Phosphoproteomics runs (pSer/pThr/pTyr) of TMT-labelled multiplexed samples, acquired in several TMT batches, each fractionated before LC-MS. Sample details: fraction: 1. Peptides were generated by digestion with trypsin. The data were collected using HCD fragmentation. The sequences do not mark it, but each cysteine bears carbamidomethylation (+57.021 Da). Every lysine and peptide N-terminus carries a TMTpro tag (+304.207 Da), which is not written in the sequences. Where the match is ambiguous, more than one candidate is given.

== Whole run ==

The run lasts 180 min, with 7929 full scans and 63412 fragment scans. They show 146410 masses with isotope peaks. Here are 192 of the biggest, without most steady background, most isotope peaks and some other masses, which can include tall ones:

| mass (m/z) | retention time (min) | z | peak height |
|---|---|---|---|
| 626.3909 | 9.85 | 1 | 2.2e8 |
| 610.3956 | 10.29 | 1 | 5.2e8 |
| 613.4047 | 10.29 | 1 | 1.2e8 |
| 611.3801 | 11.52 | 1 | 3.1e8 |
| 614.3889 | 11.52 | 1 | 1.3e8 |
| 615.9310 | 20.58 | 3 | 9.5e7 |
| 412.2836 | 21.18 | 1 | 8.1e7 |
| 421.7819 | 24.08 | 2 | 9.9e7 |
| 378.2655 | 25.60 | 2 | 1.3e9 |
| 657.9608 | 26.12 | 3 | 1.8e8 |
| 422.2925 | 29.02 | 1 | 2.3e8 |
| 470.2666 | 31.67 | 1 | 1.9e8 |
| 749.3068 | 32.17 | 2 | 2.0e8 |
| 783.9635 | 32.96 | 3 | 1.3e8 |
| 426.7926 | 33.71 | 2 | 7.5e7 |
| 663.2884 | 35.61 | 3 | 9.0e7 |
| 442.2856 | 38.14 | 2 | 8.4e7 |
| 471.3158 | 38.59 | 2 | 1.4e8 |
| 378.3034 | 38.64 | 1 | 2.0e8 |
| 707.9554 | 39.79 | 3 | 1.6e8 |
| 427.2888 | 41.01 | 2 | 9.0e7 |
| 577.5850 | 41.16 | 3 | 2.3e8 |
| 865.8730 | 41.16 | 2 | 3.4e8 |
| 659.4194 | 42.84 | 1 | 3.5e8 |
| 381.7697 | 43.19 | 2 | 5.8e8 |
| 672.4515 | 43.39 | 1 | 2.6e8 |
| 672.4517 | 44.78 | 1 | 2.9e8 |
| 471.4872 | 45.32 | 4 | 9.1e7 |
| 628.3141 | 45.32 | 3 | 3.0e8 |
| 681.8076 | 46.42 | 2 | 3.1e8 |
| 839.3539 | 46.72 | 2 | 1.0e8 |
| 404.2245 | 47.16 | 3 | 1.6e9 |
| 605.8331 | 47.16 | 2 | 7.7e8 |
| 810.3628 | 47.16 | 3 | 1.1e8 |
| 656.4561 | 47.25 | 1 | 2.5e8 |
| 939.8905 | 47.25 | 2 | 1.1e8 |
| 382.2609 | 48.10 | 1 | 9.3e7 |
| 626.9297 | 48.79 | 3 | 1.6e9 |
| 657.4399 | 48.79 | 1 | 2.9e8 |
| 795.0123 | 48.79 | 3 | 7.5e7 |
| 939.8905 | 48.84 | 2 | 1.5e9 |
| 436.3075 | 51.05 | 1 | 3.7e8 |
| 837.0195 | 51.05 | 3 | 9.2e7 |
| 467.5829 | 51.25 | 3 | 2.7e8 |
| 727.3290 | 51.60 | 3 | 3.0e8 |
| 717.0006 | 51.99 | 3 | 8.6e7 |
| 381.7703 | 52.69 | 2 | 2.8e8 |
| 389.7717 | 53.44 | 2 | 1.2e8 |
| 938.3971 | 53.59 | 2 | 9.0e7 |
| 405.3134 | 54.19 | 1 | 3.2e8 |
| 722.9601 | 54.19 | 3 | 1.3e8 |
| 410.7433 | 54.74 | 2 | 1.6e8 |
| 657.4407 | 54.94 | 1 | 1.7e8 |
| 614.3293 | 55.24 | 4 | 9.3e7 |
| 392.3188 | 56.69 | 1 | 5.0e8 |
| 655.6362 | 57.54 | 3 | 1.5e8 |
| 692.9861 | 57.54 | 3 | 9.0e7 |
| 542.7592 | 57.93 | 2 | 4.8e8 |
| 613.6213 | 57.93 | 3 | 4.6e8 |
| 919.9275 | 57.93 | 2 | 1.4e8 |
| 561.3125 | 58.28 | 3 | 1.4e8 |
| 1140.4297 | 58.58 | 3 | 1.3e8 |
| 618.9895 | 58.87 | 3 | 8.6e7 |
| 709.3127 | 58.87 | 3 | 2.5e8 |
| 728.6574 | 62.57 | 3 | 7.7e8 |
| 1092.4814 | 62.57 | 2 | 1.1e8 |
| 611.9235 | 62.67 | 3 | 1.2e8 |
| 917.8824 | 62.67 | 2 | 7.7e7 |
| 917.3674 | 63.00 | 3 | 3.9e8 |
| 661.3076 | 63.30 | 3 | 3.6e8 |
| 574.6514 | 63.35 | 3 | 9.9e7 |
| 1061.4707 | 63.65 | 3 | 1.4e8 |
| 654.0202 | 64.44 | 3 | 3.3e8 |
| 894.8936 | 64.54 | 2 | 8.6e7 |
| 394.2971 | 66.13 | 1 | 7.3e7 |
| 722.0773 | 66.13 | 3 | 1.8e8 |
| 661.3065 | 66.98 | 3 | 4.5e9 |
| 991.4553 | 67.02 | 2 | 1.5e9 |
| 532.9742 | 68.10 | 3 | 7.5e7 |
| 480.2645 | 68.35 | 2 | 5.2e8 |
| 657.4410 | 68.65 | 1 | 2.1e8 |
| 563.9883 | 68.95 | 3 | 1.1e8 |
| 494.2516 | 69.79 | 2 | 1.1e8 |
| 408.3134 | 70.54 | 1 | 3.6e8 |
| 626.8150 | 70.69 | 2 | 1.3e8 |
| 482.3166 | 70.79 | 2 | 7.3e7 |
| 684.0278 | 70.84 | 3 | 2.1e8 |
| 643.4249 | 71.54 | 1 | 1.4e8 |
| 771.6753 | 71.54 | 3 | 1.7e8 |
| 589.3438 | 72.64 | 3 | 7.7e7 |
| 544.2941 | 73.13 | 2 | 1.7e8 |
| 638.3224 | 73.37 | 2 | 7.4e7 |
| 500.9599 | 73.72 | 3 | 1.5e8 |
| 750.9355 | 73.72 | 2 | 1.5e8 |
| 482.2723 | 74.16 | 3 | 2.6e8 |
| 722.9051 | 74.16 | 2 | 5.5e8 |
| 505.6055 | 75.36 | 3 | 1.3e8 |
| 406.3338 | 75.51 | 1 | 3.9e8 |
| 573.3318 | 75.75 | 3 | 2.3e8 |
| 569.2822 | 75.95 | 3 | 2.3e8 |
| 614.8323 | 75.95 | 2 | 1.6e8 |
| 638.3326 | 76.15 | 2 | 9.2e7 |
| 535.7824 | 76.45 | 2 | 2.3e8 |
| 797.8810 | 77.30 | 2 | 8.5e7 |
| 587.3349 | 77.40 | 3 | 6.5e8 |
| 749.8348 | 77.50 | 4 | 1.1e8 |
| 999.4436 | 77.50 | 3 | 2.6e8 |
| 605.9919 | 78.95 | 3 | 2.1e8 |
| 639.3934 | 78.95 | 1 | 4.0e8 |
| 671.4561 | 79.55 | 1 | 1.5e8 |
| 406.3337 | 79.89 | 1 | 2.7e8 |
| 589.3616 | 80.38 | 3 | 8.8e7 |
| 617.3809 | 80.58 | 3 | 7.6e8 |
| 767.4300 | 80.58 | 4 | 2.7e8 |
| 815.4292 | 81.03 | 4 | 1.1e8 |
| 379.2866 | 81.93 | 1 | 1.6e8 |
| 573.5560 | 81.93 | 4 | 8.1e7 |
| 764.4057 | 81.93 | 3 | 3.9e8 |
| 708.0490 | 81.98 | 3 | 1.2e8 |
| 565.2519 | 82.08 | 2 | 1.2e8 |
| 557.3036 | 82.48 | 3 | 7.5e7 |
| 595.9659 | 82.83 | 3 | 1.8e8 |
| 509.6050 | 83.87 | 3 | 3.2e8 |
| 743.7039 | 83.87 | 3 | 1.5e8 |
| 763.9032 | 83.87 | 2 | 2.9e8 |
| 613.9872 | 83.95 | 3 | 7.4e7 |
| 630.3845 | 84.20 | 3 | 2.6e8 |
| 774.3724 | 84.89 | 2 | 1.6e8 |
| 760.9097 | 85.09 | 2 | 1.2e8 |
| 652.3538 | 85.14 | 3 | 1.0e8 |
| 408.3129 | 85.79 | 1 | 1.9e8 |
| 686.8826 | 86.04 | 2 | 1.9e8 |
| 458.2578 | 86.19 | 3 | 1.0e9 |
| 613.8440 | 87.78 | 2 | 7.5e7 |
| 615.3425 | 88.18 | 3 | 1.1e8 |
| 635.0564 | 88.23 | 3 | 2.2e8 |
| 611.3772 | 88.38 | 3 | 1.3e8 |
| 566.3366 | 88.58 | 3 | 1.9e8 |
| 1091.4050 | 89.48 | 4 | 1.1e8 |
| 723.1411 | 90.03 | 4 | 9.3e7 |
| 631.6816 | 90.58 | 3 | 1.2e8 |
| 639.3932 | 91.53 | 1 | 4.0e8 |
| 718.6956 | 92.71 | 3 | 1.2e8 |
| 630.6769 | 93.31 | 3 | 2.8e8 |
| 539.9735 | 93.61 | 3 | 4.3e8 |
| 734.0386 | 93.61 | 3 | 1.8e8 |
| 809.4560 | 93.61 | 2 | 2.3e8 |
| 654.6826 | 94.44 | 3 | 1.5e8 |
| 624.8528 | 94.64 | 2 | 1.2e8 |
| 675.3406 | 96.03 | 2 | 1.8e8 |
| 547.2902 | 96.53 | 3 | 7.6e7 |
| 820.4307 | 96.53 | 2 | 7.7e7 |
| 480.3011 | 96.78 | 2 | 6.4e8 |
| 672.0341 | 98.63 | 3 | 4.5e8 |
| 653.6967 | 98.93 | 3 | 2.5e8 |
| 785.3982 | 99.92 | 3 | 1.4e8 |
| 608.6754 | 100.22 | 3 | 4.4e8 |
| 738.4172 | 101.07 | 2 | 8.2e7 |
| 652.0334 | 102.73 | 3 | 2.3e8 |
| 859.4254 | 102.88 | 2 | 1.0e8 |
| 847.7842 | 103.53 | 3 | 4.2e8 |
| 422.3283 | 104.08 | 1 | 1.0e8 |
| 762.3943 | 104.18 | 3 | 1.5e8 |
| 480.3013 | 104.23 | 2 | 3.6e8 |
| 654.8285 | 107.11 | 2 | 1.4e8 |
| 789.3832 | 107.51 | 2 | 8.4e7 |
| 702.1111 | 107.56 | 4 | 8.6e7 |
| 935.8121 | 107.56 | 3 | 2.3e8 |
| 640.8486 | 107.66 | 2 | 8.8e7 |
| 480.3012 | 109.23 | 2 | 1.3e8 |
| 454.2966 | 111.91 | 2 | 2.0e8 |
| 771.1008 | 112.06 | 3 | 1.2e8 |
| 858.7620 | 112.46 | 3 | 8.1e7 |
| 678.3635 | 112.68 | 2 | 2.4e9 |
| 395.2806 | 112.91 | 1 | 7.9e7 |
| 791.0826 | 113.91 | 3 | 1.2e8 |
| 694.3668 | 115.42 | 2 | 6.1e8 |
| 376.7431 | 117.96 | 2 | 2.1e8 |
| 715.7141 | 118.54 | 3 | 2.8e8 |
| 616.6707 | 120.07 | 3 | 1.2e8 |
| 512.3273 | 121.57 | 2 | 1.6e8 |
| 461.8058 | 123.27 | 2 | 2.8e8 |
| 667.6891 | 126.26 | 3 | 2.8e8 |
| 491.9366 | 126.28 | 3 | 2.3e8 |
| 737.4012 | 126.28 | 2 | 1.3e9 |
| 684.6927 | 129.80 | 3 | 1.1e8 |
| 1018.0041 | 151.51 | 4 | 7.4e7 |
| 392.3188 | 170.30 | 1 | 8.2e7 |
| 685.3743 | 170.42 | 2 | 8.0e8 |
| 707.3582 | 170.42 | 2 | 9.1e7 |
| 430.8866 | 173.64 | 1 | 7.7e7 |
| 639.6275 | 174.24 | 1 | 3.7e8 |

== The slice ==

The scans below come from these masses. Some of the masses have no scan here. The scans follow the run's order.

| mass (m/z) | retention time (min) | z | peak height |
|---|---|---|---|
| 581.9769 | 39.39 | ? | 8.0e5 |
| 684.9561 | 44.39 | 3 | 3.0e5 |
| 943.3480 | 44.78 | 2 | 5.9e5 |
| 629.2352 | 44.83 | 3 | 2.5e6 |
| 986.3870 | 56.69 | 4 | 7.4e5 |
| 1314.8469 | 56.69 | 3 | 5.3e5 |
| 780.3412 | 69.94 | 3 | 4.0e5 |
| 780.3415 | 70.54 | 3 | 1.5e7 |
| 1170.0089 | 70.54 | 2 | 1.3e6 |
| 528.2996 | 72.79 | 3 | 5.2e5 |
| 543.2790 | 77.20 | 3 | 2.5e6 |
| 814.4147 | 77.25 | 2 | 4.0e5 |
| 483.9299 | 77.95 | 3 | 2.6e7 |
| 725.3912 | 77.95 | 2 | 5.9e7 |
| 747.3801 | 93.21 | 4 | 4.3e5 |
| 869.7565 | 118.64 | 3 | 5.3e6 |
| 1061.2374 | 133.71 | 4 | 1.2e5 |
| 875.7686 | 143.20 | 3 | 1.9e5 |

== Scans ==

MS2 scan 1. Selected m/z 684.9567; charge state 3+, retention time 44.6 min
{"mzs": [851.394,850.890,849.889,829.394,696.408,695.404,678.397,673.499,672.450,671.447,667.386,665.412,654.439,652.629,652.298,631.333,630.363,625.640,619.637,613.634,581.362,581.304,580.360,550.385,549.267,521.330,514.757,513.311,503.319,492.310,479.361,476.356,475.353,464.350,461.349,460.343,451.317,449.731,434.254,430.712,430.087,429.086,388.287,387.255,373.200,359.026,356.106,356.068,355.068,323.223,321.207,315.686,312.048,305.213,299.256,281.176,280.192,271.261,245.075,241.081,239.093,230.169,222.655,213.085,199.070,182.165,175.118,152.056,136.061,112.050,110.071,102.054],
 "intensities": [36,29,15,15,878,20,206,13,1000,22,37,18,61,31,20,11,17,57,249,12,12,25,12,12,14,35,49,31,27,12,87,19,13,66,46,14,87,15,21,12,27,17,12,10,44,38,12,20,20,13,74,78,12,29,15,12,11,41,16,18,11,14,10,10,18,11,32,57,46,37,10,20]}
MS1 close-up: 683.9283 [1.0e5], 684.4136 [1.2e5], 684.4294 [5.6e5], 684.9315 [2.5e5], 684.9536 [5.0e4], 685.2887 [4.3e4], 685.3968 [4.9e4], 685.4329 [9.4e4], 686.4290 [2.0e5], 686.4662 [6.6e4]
Top candidate: QS(ph)EES(ph)PADDGELRR [0.75]
Identified fragments: imm. E at 102.05 | y1 at 175.12 | y3 2+ at 222.66 | intact tag at 305.21 | y5 2+ at 315.69 | y6 2+ at 373.20 | y7 2+ at 430.71 | y9 2+ at 514.76 | y10-H3PO4 2+ at 549.27 | y5 at 630.36 | b3-H3PO4 at 631.33 | precursor-H3PO4 3+ at 652.30 | precursor-H3PO4 3+ 13C at 652.63

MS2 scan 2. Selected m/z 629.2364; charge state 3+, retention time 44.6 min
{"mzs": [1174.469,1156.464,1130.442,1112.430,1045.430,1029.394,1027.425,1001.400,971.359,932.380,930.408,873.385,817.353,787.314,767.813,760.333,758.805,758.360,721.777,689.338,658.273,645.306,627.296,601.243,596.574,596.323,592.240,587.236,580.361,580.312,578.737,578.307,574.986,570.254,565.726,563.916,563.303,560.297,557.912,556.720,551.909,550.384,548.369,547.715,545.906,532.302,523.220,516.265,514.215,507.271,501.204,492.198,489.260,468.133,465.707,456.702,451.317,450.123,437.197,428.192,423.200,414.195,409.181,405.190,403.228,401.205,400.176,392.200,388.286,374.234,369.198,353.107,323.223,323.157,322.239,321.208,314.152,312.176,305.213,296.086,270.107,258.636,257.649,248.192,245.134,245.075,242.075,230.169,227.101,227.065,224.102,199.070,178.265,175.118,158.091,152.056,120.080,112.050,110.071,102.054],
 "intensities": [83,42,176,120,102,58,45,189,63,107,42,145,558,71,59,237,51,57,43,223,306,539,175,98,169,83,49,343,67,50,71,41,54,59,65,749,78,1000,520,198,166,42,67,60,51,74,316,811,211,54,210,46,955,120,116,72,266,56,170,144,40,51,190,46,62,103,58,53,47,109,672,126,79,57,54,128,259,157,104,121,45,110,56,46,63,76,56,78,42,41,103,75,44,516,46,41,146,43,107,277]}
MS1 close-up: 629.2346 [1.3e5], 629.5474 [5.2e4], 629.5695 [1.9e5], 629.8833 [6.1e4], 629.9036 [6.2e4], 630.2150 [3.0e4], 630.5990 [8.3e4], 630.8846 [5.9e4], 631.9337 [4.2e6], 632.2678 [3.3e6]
Top candidate: S(ph)DAES(ph)DGDEFGHR [0.99]
Identified fragments: imm. E at 102.05 | imm. H at 110.07 | imm. F at 120.08 | y1-NH3 at 158.09 | y1 at 175.12 | DE-H2O internal at 227.07 | DE internal at 245.08 | y4 2+ at 258.64 | intact tag at 305.21 | y2 at 312.18 | y5-H2O 2+ at 314.15 | y5 2+ at 323.16 | y3 at 369.20 | y7-H2O 2+ at 400.18 | y7 2+ at 409.18 | b2-H3PO4 at 489.26 | y9-H3PO4 2+ at 501.20 | y4 at 516.27 | b3-H3PO4 at 560.30 | y10-H3PO4 2+ at 565.73 | b2 at 587.24 | precursor-H3PO4 3+ at 596.57 | y11-H3PO4 2+ at 601.24 | y5-H2O at 627.30 | y5 at 645.31 | b3 at 658.27 | b4-H3PO4 at 689.34 | y6 at 760.33 | b4 at 787.31 | y7 at 817.35 | y8 at 932.38 | b6-H3PO4 at 971.36 | y9-H3PO4 at 1001.40 | y10-H3PO4 at 1130.44

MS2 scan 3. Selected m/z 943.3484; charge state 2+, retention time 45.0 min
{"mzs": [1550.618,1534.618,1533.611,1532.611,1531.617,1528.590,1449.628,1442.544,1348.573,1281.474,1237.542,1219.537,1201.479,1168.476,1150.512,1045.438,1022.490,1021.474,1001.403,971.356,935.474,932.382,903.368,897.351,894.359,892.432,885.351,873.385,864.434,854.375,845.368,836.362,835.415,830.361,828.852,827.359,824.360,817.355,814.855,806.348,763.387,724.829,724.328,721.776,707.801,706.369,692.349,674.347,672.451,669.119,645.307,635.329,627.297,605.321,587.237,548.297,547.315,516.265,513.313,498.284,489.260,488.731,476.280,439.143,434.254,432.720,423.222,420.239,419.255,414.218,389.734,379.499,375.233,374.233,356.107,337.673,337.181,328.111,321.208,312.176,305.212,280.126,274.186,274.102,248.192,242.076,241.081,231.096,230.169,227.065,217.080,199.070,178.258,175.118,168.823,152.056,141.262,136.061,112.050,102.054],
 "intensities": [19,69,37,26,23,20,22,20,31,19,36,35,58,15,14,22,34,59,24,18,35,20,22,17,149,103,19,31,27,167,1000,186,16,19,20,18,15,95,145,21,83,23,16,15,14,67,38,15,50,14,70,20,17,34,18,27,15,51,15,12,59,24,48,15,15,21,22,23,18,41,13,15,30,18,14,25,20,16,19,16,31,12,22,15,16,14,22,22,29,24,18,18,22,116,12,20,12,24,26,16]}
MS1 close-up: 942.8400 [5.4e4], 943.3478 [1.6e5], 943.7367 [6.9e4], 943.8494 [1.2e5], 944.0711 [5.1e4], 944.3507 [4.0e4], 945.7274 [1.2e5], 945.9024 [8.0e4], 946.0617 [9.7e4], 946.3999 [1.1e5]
Same neutral mass as scan 2, at another charge and at about the same time. Shared peaks include that scan's b2, y1, y2, y4, y5, y7 and y8.
Top candidate: S(ph)DAES(ph)DGDEFGHR [0.99]
Identified fragments: imm. E at 102.05 | y1 at 175.12 | intact tag at 305.21 | y2 at 312.18 | b2-H3PO4 at 489.26 | y4 at 516.27 | b2 at 587.24 | y5-H2O at 627.30 | y5 at 645.31 | y7 at 817.36 | precursor-H3PO4 2+ at 894.36 | y8 at 932.38 | b6-H3PO4 at 971.36 | y9-H3PO4 at 1001.40 | y11-H3PO4 at 1201.48

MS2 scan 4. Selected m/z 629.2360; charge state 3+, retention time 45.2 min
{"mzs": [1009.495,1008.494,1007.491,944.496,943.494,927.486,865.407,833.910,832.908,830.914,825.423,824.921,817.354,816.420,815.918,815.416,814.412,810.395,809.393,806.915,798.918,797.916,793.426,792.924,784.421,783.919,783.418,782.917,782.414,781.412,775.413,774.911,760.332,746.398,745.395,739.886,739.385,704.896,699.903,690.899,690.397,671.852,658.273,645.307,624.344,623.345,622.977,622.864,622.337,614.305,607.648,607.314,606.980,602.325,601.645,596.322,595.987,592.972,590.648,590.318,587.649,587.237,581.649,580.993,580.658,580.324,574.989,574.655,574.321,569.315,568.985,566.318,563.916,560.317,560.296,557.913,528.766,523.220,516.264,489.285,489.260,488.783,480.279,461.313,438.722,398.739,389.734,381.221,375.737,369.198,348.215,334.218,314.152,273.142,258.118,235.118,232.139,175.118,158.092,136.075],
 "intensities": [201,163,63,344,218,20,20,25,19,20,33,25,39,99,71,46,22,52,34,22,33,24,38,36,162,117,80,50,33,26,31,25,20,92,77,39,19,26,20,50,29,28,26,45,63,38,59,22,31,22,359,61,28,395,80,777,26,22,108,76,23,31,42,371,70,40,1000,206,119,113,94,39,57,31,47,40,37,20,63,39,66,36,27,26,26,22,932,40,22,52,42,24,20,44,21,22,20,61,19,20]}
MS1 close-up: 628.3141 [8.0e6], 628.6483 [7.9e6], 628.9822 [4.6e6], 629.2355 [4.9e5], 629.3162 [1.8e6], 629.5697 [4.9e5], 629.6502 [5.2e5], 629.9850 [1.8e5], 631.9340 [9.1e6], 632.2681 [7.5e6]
Same precursor as scan 2. Recurring here: that scan's b2, b3, y1, y3, y4, y5, y6 and y7.
Top candidate: S(ph)DAES(ph)DGDEFGHR [0.80]
Identified fragments: y1-NH3 at 158.09 | y1 at 175.12 | y5-H2O 2+ at 314.15 | y3 at 369.20 | b2-H3PO4 at 489.26 | y4 at 516.26 | b3-H3PO4 at 560.30 | b2 at 587.24 | y5 at 645.31 | b3 at 658.27 | y6 at 760.33 | y7 at 817.35

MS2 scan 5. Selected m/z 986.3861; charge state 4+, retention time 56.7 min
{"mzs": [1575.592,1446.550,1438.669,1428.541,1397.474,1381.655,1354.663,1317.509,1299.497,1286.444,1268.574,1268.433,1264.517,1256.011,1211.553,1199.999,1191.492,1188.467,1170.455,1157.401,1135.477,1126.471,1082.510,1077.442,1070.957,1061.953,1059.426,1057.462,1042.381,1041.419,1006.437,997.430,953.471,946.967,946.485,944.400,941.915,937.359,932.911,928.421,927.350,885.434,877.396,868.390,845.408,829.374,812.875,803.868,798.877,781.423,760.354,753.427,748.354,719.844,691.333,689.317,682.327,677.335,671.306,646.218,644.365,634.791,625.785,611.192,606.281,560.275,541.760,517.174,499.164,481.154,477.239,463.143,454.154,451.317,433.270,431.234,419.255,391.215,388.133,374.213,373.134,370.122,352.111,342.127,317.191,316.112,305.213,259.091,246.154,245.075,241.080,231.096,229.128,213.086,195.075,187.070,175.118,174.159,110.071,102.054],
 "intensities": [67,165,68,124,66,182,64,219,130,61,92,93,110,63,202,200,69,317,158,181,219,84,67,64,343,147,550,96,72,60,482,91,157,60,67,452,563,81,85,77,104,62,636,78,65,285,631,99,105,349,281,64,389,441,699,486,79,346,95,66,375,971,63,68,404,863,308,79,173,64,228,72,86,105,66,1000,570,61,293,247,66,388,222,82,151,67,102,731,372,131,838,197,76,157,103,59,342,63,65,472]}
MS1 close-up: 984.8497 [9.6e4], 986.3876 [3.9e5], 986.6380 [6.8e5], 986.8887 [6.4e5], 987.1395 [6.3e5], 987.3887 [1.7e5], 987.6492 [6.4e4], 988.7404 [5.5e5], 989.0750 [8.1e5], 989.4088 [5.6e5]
Top candidate: NPQHGDEEGLGGEEEEEEEEEEDDS(ph)AEEGGAAR [0.99]
Identified fragments: imm. E at 102.05 | imm. H at 110.07 | y1 at 175.12 | EG internal at 187.07 | y2-NH3 at 229.13 | EE-CO internal at 231.10 | EE-H2O internal at 241.08 | DE internal at 245.08 | y2 at 246.15 | EE internal at 259.09 | intact tag at 305.21 | EEG internal at 316.11 | y3 at 317.19 | EEE-H2O internal at 370.12 | GGEE internal at 373.13 | y4 at 374.21 | EEE internal at 388.13 | b4 2+ at 391.22 | b1 at 419.26 | y5 at 431.23 | b6 2+ at 477.24 | EEEE internal at 517.17 | b7 2+ at 541.76 | y6 at 560.28 | b8 2+ at 606.28 | b9-H2O 2+ at 625.79 | b9 2+ at 634.79 | b3 at 644.37 | y7-H2O at 671.31 | b10-H2O 2+ at 682.33 | y7 at 689.32 | b10 2+ at 691.33 | b11 2+ at 719.84 | b12 2+ at 748.35 | a4 at 753.43 | y8 at 760.35 | b4 at 781.42 | b13-H2O 2+ at 803.87 | b13 2+ at 812.88 | y9-H3PO4 at 829.37 | b14-H2O 2+ at 868.39 | b14 2+ at 877.40 | y9 at 927.35 | b15-H2O 2+ at 932.91 | b15 2+ at 941.92 | y10-H3PO4 at 944.40 | b6 at 953.47 | b16-H2O 2+ at 997.43 | b16 2+ at 1006.44 | y10 at 1042.38 | y11-H3PO4 at 1059.43 | b17-H2O 2+ at 1061.95 | b17 2+ at 1070.96 | b7 at 1082.51 | b18-H2O 2+ at 1126.47 | b18 2+ at 1135.48 | y11 at 1157.40 | y12-H3PO4 at 1188.47 | b19-NH3 2+ at 1191.49 | b19 2+ at 1200.00 | b8 at 1211.55 | b20-NH3 2+ at 1256.01 | b20 2+ at 1264.52 | y12-H2O at 1268.43 | b9 at 1268.57 | y12 at 1286.44 | y13-H3PO4 at 1317.51 | b10 at 1381.66 | y13-H2O at 1397.47 | b11 at 1438.67 | y14-H3PO4 at 1446.55 | y15-H3PO4 at 1575.59

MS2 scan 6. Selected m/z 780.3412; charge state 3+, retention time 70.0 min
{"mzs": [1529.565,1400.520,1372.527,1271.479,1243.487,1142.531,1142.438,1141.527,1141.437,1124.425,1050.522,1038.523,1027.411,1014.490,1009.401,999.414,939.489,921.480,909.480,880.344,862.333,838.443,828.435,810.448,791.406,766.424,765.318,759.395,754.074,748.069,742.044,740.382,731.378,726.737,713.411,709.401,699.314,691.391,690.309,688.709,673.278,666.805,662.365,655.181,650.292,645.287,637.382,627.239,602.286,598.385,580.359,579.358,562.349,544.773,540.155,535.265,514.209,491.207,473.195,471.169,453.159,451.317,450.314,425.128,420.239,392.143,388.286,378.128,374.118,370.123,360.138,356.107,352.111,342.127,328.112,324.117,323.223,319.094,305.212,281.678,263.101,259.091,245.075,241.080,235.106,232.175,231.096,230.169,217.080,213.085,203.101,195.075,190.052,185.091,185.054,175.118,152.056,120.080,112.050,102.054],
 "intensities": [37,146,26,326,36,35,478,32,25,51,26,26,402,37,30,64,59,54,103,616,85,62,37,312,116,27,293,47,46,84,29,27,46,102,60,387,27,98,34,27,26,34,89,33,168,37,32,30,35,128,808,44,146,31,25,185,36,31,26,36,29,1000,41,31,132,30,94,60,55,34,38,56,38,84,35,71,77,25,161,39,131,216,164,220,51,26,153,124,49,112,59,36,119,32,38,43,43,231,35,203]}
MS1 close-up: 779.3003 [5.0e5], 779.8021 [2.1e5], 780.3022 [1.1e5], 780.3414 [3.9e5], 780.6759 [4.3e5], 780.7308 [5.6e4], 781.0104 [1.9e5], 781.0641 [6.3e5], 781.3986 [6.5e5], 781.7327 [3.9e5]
Top candidate: DDDDDFDEEETEEK [0.99]
Identified fragments: imm. E at 102.05 | imm. F at 120.08 | ET-CO internal at 203.10 | ET-H2O internal at 213.09 | DE-CO internal at 217.08 | ET internal at 231.10 | DF-CO internal at 235.11 | EE-H2O internal at 241.08 | DE internal at 245.08 | EE internal at 259.09 | DF internal at 263.10 | y2-H2O 2+ at 281.68 | intact tag at 305.21 | EET-H2O internal at 342.13 | DEE-H2O internal at 356.11 | EET internal at 360.14 | DEE internal at 374.12 | DDF internal at 378.13 | FDE internal at 392.14 | b1 at 420.24 | y1 at 451.32 | b2 at 535.27 | y2-H2O at 562.35 | y2 at 580.36 | b3 at 650.29 | y3-H2O at 691.39 | y3 at 709.40 | b4 at 765.32 | y4 at 810.45 | b5-H2O at 862.33 | b5 at 880.34 | y5-H2O at 921.48 | y5 at 939.49 | a6 at 999.41 | b6-H2O at 1009.40 | b6 at 1027.41 | y6-H2O at 1050.52 | b7-H2O at 1124.43 | b7 at 1142.44 | a8 at 1243.49 | b8 at 1271.48 | a9 at 1372.53 | b9 at 1400.52 | b10 at 1529.57

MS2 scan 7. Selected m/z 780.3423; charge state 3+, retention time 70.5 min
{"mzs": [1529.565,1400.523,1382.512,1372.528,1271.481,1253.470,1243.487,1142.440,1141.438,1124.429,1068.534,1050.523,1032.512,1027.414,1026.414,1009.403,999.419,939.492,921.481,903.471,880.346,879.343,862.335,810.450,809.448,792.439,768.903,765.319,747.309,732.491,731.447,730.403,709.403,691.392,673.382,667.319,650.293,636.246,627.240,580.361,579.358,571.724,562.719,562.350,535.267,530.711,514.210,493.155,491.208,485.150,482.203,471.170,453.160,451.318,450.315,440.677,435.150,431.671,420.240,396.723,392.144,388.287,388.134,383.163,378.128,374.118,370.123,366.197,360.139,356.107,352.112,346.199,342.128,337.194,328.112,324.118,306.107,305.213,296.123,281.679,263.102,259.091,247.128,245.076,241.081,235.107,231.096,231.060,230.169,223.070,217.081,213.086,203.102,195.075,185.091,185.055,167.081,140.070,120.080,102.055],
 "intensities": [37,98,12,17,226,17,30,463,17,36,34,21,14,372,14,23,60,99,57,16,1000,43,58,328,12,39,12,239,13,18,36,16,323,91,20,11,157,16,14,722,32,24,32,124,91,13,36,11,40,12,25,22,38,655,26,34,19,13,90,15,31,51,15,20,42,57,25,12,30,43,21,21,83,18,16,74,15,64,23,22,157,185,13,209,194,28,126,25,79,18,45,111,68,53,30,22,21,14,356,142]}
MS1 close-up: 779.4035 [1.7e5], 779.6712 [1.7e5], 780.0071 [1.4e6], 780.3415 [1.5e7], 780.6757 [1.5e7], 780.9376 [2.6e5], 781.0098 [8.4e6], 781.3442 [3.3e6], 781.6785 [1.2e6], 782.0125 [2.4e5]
Same precursor as scan 6. Recurring here: that scan's b8, b9, b10, y1, y2, y3, y4 and y5.
Top candidate: DDDDDFDEEETEEK [0.99]
Identified fragments: imm. E at 102.06 | imm. F at 120.08 | ET-CO internal at 203.10 | ET-H2O internal at 213.09 | DE-CO internal at 217.08 | DD internal at 231.06 | ET internal at 231.10 | DF-CO internal at 235.11 | EE-H2O internal at 241.08 | DE internal at 245.08 | EE internal at 259.09 | DF internal at 263.10 | y2-H2O 2+ at 281.68 | intact tag at 305.21 | EET-H2O internal at 342.13 | y3-H2O 2+ at 346.20 | DEE-H2O internal at 356.11 | EET internal at 360.14 | EEE-H2O internal at 370.12 | DEE internal at 374.12 | DDF internal at 378.13 | EEE internal at 388.13 | FDE internal at 392.14 | y4-H2O 2+ at 396.72 | b1 at 420.24 | y1 at 451.32 | DDDF internal at 493.16 | b2 at 535.27 | y2-H2O at 562.35 | y2 at 580.36 | b3 at 650.29 | y3-H2O at 691.39 | y3 at 709.40 | b4-H2O at 747.31 | b4 at 765.32 | y4-H2O at 792.44 | y4 at 810.45 | b5-H2O at 862.34 | b5 at 880.35 | y5-H2O at 921.48 | y5 at 939.49 | a6 at 999.42 | b6-H2O at 1009.40 | b6 at 1027.41 | y6-H2O at 1050.52 | y6 at 1068.53 | b7-H2O at 1124.43 | b7 at 1142.44 | a8 at 1243.49 | b8-H2O at 1253.47 | b8 at 1271.48 | a9 at 1372.53 | b9-H2O at 1382.51 | b9 at 1400.52 | b10 at 1529.57

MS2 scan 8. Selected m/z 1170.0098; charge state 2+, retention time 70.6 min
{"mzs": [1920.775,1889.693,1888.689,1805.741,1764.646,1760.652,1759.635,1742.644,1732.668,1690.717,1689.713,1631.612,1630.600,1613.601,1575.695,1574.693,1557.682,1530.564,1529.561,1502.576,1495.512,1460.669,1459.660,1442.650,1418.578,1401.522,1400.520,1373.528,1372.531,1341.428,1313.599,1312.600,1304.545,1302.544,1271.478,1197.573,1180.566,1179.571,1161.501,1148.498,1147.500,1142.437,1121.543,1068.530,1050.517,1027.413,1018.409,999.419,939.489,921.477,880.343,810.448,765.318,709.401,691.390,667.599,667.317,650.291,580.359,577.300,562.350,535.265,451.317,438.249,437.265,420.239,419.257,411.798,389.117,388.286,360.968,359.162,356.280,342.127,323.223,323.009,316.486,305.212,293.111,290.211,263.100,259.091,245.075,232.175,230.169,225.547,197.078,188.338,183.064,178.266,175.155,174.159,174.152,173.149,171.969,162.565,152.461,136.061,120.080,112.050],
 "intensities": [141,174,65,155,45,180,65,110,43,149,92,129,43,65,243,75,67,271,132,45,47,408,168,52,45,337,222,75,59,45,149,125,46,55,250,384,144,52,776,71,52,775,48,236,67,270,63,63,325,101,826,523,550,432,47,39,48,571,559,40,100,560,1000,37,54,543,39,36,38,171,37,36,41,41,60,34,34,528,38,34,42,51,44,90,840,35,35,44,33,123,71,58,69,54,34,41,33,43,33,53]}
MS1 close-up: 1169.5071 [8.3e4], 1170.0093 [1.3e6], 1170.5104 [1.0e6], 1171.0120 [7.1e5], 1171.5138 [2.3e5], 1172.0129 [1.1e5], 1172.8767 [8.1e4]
The same neutral mass as scan 7, in a different charge state and at about the same time. The peaks in common include that scan's b9, b10, y1, y2, y3, y4, y5 and y6.
Top candidate: DDDDDFDEEETEEK [0.99]
Identified fragments: imm. F at 120.08 | DE internal at 245.08 | EE internal at 259.09 | DF internal at 263.10 | intact tag at 305.21 | b1 at 420.24 | y1 at 451.32 | b2 at 535.27 | y2-H2O at 562.35 | y2 at 580.36 | b3 at 650.29 | y3-H2O at 691.39 | y3 at 709.40 | b4 at 765.32 | y4 at 810.45 | b5 at 880.34 | y5-H2O at 921.48 | y5 at 939.49 | a6 at 999.42 | b6 at 1027.41 | y6-H2O at 1050.52 | y6 at 1068.53 | b7 at 1142.44 | precursor-NH3 2+ at 1161.50 | y7-H2O at 1179.57 | y7 at 1197.57 | b8 at 1271.48 | y8 at 1312.60 | y8 13C at 1313.60 | a9 at 1372.53 | a9 13C at 1373.53 | b9 at 1400.52 | b9 13C at 1401.52 | y9-NH3 at 1442.65 | y9 at 1459.66 | b10 at 1529.56 | y10 at 1574.69 | b11 at 1630.60 | y11 at 1689.71 | y11 13C at 1690.72 | b13 at 1888.69

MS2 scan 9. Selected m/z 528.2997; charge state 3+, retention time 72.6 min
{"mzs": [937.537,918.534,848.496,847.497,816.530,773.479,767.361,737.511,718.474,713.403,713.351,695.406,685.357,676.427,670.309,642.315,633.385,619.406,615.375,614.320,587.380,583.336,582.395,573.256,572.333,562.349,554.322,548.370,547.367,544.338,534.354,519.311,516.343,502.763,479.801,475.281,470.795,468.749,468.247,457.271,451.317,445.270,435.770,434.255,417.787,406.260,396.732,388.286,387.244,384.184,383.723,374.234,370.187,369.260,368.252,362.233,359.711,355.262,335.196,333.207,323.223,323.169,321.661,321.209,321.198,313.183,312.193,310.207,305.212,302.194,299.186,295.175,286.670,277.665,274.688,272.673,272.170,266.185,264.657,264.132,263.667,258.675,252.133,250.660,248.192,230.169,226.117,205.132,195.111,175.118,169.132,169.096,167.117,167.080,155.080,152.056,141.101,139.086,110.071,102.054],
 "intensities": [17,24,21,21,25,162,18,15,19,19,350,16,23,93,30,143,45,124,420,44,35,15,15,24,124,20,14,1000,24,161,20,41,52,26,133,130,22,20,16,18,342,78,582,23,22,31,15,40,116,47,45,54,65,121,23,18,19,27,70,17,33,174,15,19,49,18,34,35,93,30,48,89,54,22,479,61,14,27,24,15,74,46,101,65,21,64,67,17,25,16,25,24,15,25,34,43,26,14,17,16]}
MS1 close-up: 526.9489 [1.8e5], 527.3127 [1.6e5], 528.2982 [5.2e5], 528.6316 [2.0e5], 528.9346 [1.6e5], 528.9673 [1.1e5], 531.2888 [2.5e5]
Top candidate: S(ph)AVAPPGAPK [0.98]
Identified fragments: AP-CO internal at 141.10 | PG internal at 155.08 | PP-CO internal at 167.12 | AP internal at 169.10 | PP internal at 195.11 | PGA internal at 226.12 | PPG internal at 252.13 | y2 2+ at 274.69 | intact tag at 305.21 | y3 2+ at 310.21 | APPG internal at 323.17 | y5 2+ at 387.24 | y6 2+ at 435.77 | b2-H3PO4 at 445.27 | y1 at 451.32 | b3-H3PO4 at 544.34 | y2 at 548.37 | a3 at 614.32 | b4-H3PO4 at 615.38 | y3 at 619.41 | b3 at 642.32 | y4 at 676.43 | a4 at 685.36 | b4 at 713.35 | y5 at 773.48 | b8-H3PO4 at 937.54

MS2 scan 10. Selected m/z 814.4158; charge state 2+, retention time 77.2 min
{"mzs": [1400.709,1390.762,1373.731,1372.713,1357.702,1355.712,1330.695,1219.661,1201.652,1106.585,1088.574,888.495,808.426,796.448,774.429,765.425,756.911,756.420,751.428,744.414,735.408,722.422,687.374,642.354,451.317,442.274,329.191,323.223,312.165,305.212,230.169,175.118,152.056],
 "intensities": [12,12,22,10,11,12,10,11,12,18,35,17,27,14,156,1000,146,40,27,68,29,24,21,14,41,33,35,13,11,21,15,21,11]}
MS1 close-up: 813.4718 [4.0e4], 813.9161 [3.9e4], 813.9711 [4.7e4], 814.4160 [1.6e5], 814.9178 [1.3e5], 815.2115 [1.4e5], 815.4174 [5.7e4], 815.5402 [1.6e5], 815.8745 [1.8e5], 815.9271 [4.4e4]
Top candidate: NFRPS(ph)AELPGR [0.85]
Identified fragments: y1 at 175.12 | intact tag at 305.21 | y3-NH3 at 312.17 | y3 at 329.19 | y4 at 442.27 | y6 at 642.35 | b3 at 722.42 | precursor-H3PO4 2+ at 765.43 | y8-H3PO4 at 808.43 | b5-H3PO4 at 888.50 | b7-H3PO4 at 1088.57 | b8-H3PO4 at 1201.65

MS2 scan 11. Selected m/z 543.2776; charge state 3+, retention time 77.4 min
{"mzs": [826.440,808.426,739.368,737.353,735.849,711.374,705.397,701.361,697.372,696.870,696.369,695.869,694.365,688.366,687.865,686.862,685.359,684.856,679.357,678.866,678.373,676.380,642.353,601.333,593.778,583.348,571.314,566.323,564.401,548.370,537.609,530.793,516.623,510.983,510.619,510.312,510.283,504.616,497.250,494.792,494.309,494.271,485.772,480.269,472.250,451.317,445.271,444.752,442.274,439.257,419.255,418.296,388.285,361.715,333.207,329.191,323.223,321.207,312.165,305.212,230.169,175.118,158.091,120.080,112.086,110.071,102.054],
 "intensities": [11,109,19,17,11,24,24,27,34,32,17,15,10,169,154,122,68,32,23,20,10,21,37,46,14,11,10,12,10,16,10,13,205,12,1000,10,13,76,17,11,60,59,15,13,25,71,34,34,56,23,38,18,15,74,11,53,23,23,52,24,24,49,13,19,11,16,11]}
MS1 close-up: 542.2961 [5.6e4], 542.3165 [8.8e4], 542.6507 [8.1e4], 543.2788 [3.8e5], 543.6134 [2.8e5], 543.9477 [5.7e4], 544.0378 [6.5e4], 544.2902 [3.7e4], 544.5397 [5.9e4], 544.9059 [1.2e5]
The same neutral mass as scan 10, in a different charge state and at about the same time. Shared peaks include that scan's y1, y3, y4 and y6.
Top candidate: NFRPS(ph)AELPGR [0.99]
Identified fragments: imm. E at 102.05 | imm. R-NH3 at 112.09 | imm. F at 120.08 | y1-NH3 at 158.09 | y1 at 175.12 | intact tag at 305.21 | y3-NH3 at 312.17 | y3 at 329.19 | b3 2+ at 361.72 | b1 at 419.26 | y4 at 442.27 | b5-H3PO4 2+ at 444.75 | b6-H3PO4 2+ at 480.27 | precursor-H3PO4 3+ at 510.62 | b2 at 566.32 | y5 at 571.31 | b7 2+ at 593.78 | b8-H3PO4 2+ at 601.33 | y6 at 642.35 | b10-H3PO4 2+ at 678.37 | b3-NH3 at 705.40 | y7-H3PO4 at 711.37 | y8-H3PO4 at 808.43

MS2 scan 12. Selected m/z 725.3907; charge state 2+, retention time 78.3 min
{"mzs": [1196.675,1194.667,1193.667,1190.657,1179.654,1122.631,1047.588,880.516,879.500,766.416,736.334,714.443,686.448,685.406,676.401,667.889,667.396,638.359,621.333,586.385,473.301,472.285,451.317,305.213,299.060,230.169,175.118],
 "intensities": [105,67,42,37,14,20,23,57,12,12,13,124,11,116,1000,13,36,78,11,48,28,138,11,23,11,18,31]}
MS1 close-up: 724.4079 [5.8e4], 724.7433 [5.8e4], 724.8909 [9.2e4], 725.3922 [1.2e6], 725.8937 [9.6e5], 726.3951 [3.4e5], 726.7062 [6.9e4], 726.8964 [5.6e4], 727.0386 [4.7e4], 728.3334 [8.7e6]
Top candidate: PALQPS(ph)PSIR [0.85]
Identified fragments: y1 at 175.12 | intact tag at 305.21 | y4 at 472.29 | b2 at 473.30 | b3 at 586.39 | y6-H3PO4 at 638.36 | precursor-H3PO4 2+ at 676.40 | a4 at 686.45 | b4 at 714.44 | y6 at 736.33 | y7-H3PO4 at 766.42 | y8-H3PO4 at 879.50 | b6-H3PO4 at 880.52

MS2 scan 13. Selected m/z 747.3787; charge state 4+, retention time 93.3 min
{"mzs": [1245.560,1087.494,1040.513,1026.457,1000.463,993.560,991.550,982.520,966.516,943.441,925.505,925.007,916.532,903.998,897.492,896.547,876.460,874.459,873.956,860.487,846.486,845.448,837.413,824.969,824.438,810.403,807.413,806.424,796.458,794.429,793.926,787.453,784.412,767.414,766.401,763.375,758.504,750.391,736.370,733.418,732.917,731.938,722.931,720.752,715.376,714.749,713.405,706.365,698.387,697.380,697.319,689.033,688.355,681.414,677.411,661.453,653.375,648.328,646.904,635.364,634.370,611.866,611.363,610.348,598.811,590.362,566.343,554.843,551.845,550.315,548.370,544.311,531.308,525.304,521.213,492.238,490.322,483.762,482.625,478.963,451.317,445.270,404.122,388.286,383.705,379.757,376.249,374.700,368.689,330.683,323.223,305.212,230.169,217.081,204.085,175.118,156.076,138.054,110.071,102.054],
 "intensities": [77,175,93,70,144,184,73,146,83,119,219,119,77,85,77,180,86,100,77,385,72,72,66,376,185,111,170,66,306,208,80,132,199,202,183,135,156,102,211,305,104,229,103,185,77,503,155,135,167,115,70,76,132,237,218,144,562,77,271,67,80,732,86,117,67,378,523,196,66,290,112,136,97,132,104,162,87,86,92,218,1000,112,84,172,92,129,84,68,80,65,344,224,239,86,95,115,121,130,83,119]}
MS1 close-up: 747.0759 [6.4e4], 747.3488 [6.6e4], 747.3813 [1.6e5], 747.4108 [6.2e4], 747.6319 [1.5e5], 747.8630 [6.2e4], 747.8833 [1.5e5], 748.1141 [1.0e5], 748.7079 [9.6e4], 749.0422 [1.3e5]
Top candidate: KLEEALS(ph)TEGAEDTGNSDK [0.95]; KLEEALST(ph)EGAEDTGNSDK [0.05]
These differ only in where the modification sits.
Identified fragments for the first candidate: imm. E at 102.05 | intact tag at 305.21 | y1 at 451.32 | b3 2+ at 490.32 | b4 2+ at 554.84 | y2 at 566.34 | b5 2+ at 590.36 | y3-H2O at 635.36 | b6 2+ at 646.90 | y3 at 653.38 | b7-H3PO4 2+ at 681.41 | b8-H3PO4 2+ at 731.94 | y4-NH3 at 750.39 | y4 at 767.41 | b9-H3PO4 2+ at 796.46 | y5-H2O at 806.42 | y5-NH3 at 807.41 | y5 at 824.44 | b10-H3PO4 2+ at 824.97 | b9 2+ at 845.45 | b11-H3PO4 2+ at 860.49 | b10 2+ at 873.96 | b10 2+ 13C at 874.46 | b12-H3PO4 2+ at 925.01 | b12-H3PO4 2+ 13C at 925.51 | b13-H3PO4 2+ at 982.52 | y7 at 1040.51

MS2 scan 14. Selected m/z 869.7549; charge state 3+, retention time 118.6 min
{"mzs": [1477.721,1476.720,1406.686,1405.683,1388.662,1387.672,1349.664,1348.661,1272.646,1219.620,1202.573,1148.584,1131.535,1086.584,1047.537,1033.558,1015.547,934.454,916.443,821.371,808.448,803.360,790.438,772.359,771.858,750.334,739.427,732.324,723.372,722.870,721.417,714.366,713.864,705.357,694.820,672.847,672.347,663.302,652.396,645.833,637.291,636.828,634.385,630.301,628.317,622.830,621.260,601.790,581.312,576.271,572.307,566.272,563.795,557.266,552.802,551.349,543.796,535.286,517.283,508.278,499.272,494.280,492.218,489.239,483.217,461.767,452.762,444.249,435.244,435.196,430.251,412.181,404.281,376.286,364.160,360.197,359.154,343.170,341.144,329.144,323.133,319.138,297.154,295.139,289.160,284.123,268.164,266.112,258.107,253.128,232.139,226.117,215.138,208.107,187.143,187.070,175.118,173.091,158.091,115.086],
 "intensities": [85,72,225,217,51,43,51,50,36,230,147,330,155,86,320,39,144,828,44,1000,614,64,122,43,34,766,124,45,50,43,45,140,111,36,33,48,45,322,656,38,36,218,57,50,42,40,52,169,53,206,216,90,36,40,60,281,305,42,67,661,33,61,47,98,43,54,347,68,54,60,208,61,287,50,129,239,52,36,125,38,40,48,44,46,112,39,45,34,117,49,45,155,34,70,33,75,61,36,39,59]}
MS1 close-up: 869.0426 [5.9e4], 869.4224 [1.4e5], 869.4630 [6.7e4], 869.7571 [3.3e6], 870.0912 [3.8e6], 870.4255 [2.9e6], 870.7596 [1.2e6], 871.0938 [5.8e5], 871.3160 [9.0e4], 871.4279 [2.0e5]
Top candidate: no peptide assigned

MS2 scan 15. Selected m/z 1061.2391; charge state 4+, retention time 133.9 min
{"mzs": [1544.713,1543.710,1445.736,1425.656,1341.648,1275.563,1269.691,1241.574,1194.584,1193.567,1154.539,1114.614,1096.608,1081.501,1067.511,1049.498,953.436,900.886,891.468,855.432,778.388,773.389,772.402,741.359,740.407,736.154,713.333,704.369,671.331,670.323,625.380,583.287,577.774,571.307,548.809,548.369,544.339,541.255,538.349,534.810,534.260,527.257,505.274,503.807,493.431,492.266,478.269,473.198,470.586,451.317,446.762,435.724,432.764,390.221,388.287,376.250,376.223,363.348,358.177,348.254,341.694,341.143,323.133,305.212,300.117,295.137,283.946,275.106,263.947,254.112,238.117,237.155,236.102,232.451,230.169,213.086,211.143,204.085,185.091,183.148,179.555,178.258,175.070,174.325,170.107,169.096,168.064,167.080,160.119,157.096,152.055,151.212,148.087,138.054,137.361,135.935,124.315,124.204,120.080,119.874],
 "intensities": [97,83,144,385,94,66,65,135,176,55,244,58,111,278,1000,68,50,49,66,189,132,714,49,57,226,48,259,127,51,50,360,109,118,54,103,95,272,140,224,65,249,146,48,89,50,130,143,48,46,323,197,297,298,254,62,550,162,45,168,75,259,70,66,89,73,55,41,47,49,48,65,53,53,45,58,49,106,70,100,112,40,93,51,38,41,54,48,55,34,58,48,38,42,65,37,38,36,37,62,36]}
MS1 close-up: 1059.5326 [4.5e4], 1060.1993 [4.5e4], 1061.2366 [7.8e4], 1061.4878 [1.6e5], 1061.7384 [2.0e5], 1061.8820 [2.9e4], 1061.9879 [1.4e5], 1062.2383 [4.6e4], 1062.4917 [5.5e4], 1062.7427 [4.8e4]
Top candidate: APACS(ph)PLLFSDPLM(ox)GPASASASSSNPSSSPDDDSSK [0.90]
Identified fragments: imm. F at 120.08 | PS-CO internal at 157.10 | PS-H2O internal at 167.08 | PA internal at 169.10 | SS internal at 175.07 | PL-CO internal at 183.15 | PS internal at 185.09 | PL internal at 211.14 | DP internal at 213.09 | SDP internal at 300.12 | intact tag at 305.21 | a1 at 348.25 | PLM(ox) internal at 358.18 | b1 at 376.25 | y1 at 451.32 | y7 2+ at 534.26 | y2 at 538.35 | b3 at 544.34 | y8 2+ at 577.77 | PLM(ox)GPA internal at 583.29 | y3 at 625.38 | b4 at 704.37 | y11 2+ at 713.33 | y4 at 740.41 | b5-H3PO4 at 773.39 | y5 at 855.43 | y6-NH3 at 953.44 | y7-H2O at 1049.50 | y7 at 1067.51 | b7 at 1081.50 | b8-H3PO4 at 1096.61 | y8 at 1154.54 | b8 at 1194.58 | y9 at 1241.57 | b9 at 1341.65 | y11 at 1425.66 | b11-H3PO4 at 1445.74 | b11 at 1543.71 | b11 13C at 1544.71

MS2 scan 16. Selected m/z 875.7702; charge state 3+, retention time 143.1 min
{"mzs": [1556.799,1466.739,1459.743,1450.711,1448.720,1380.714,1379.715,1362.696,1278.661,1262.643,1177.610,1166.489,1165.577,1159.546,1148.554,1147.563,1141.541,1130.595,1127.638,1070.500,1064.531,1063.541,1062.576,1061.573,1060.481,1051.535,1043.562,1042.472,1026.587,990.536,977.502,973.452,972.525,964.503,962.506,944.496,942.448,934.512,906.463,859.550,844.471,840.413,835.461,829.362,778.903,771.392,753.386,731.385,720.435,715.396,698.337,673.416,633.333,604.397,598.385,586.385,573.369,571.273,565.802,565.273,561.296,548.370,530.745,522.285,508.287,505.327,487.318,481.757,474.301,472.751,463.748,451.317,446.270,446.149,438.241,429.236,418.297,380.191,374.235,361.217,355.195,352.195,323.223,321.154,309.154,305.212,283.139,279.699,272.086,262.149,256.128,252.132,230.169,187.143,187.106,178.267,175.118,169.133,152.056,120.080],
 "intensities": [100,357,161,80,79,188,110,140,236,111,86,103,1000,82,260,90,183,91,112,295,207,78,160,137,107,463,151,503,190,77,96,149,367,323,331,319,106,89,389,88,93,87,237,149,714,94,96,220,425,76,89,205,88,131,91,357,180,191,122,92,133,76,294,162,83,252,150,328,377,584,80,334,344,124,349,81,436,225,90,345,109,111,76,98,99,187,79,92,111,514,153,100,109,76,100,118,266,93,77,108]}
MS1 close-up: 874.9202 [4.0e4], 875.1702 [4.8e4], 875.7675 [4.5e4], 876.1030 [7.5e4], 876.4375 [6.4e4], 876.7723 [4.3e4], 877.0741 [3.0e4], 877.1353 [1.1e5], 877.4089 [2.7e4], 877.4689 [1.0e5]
Top candidate: ISVS(ph)SDSVSTLNSEDFVLVSR [0.85]; IS(ph)VSSDSVSTLNSEDFVLVSR [0.10]
These differ only in where the modification sits.
Identified fragments for the first candidate: imm. F at 120.08 | y1 at 175.12 | SV internal at 187.11 | y2 at 262.15 | intact tag at 305.21 | y3 at 361.22 | b1 at 418.30 | NSED internal at 446.15 | y4 at 474.30 | b2-H2O at 487.32 | b2 at 505.33 | y5 at 573.37 | b3-H2O at 586.39 | b3 at 604.40 | b4-H3PO4 at 673.42 | y6 at 720.44 | b4-H2O at 753.39 | b4 at 771.39 | y7 at 835.46 | b5-H2O at 840.41 | b7-H3PO4 at 962.51 | y8 at 964.50 | b6 at 973.45 | b7-H2O at 1042.47 | y9 at 1051.54 | b7 at 1060.48 | b8-H3PO4 at 1061.57 | b8-H3PO4 13C at 1062.58 | b8-H2O at 1141.54 | y10-H2O at 1147.56 | y10-NH3 at 1148.55 | b8 at 1159.55 | y10 at 1165.58 | y11 at 1278.66 | y12 at 1379.72 | y13-H2O at 1448.72 | y13 at 1466.74

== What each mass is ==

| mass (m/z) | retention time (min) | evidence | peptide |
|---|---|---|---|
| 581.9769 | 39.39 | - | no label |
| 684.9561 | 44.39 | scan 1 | QS(ph)EES(ph)PADDGELRR (uncertain) |
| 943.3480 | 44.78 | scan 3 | S(ph)DAES(ph)DGDEFGHR |
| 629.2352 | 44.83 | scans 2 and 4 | S(ph)DAES(ph)DGDEFGHR |
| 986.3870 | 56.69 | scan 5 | NPQHGDEEGLGGEEEEEEEEEEDDS(ph)AEEGGAAR |
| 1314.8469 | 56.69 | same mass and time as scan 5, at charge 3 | NPQHGDEEGLGGEEEEEEEEEEDDS(ph)AEEGGAAR |
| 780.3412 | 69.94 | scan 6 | DDDDDFDEEETEEK |
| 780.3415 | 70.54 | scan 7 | DDDDDFDEEETEEK |
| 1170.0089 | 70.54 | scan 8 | DDDDDFDEEETEEK |
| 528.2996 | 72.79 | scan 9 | S(ph)AVAPPGAPK |
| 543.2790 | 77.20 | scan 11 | NFRPS(ph)AELPGR |
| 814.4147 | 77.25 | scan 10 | NFRPS(ph)AELPGR |
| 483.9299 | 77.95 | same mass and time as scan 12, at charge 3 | PALQPS(ph)PSIR |
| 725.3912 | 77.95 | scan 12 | PALQPS(ph)PSIR |
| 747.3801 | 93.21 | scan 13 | KLEEALS(ph)TEGAEDTGNSDK (site uncertain) |
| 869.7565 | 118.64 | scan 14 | no label |
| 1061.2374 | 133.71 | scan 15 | APACS(ph)PLLFSDPLM(ox)GPASASASSSNPSSSPDDDSSK |
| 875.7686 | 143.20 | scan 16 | ISVS(ph)SDSVSTLNSEDFVLVSR (site uncertain) |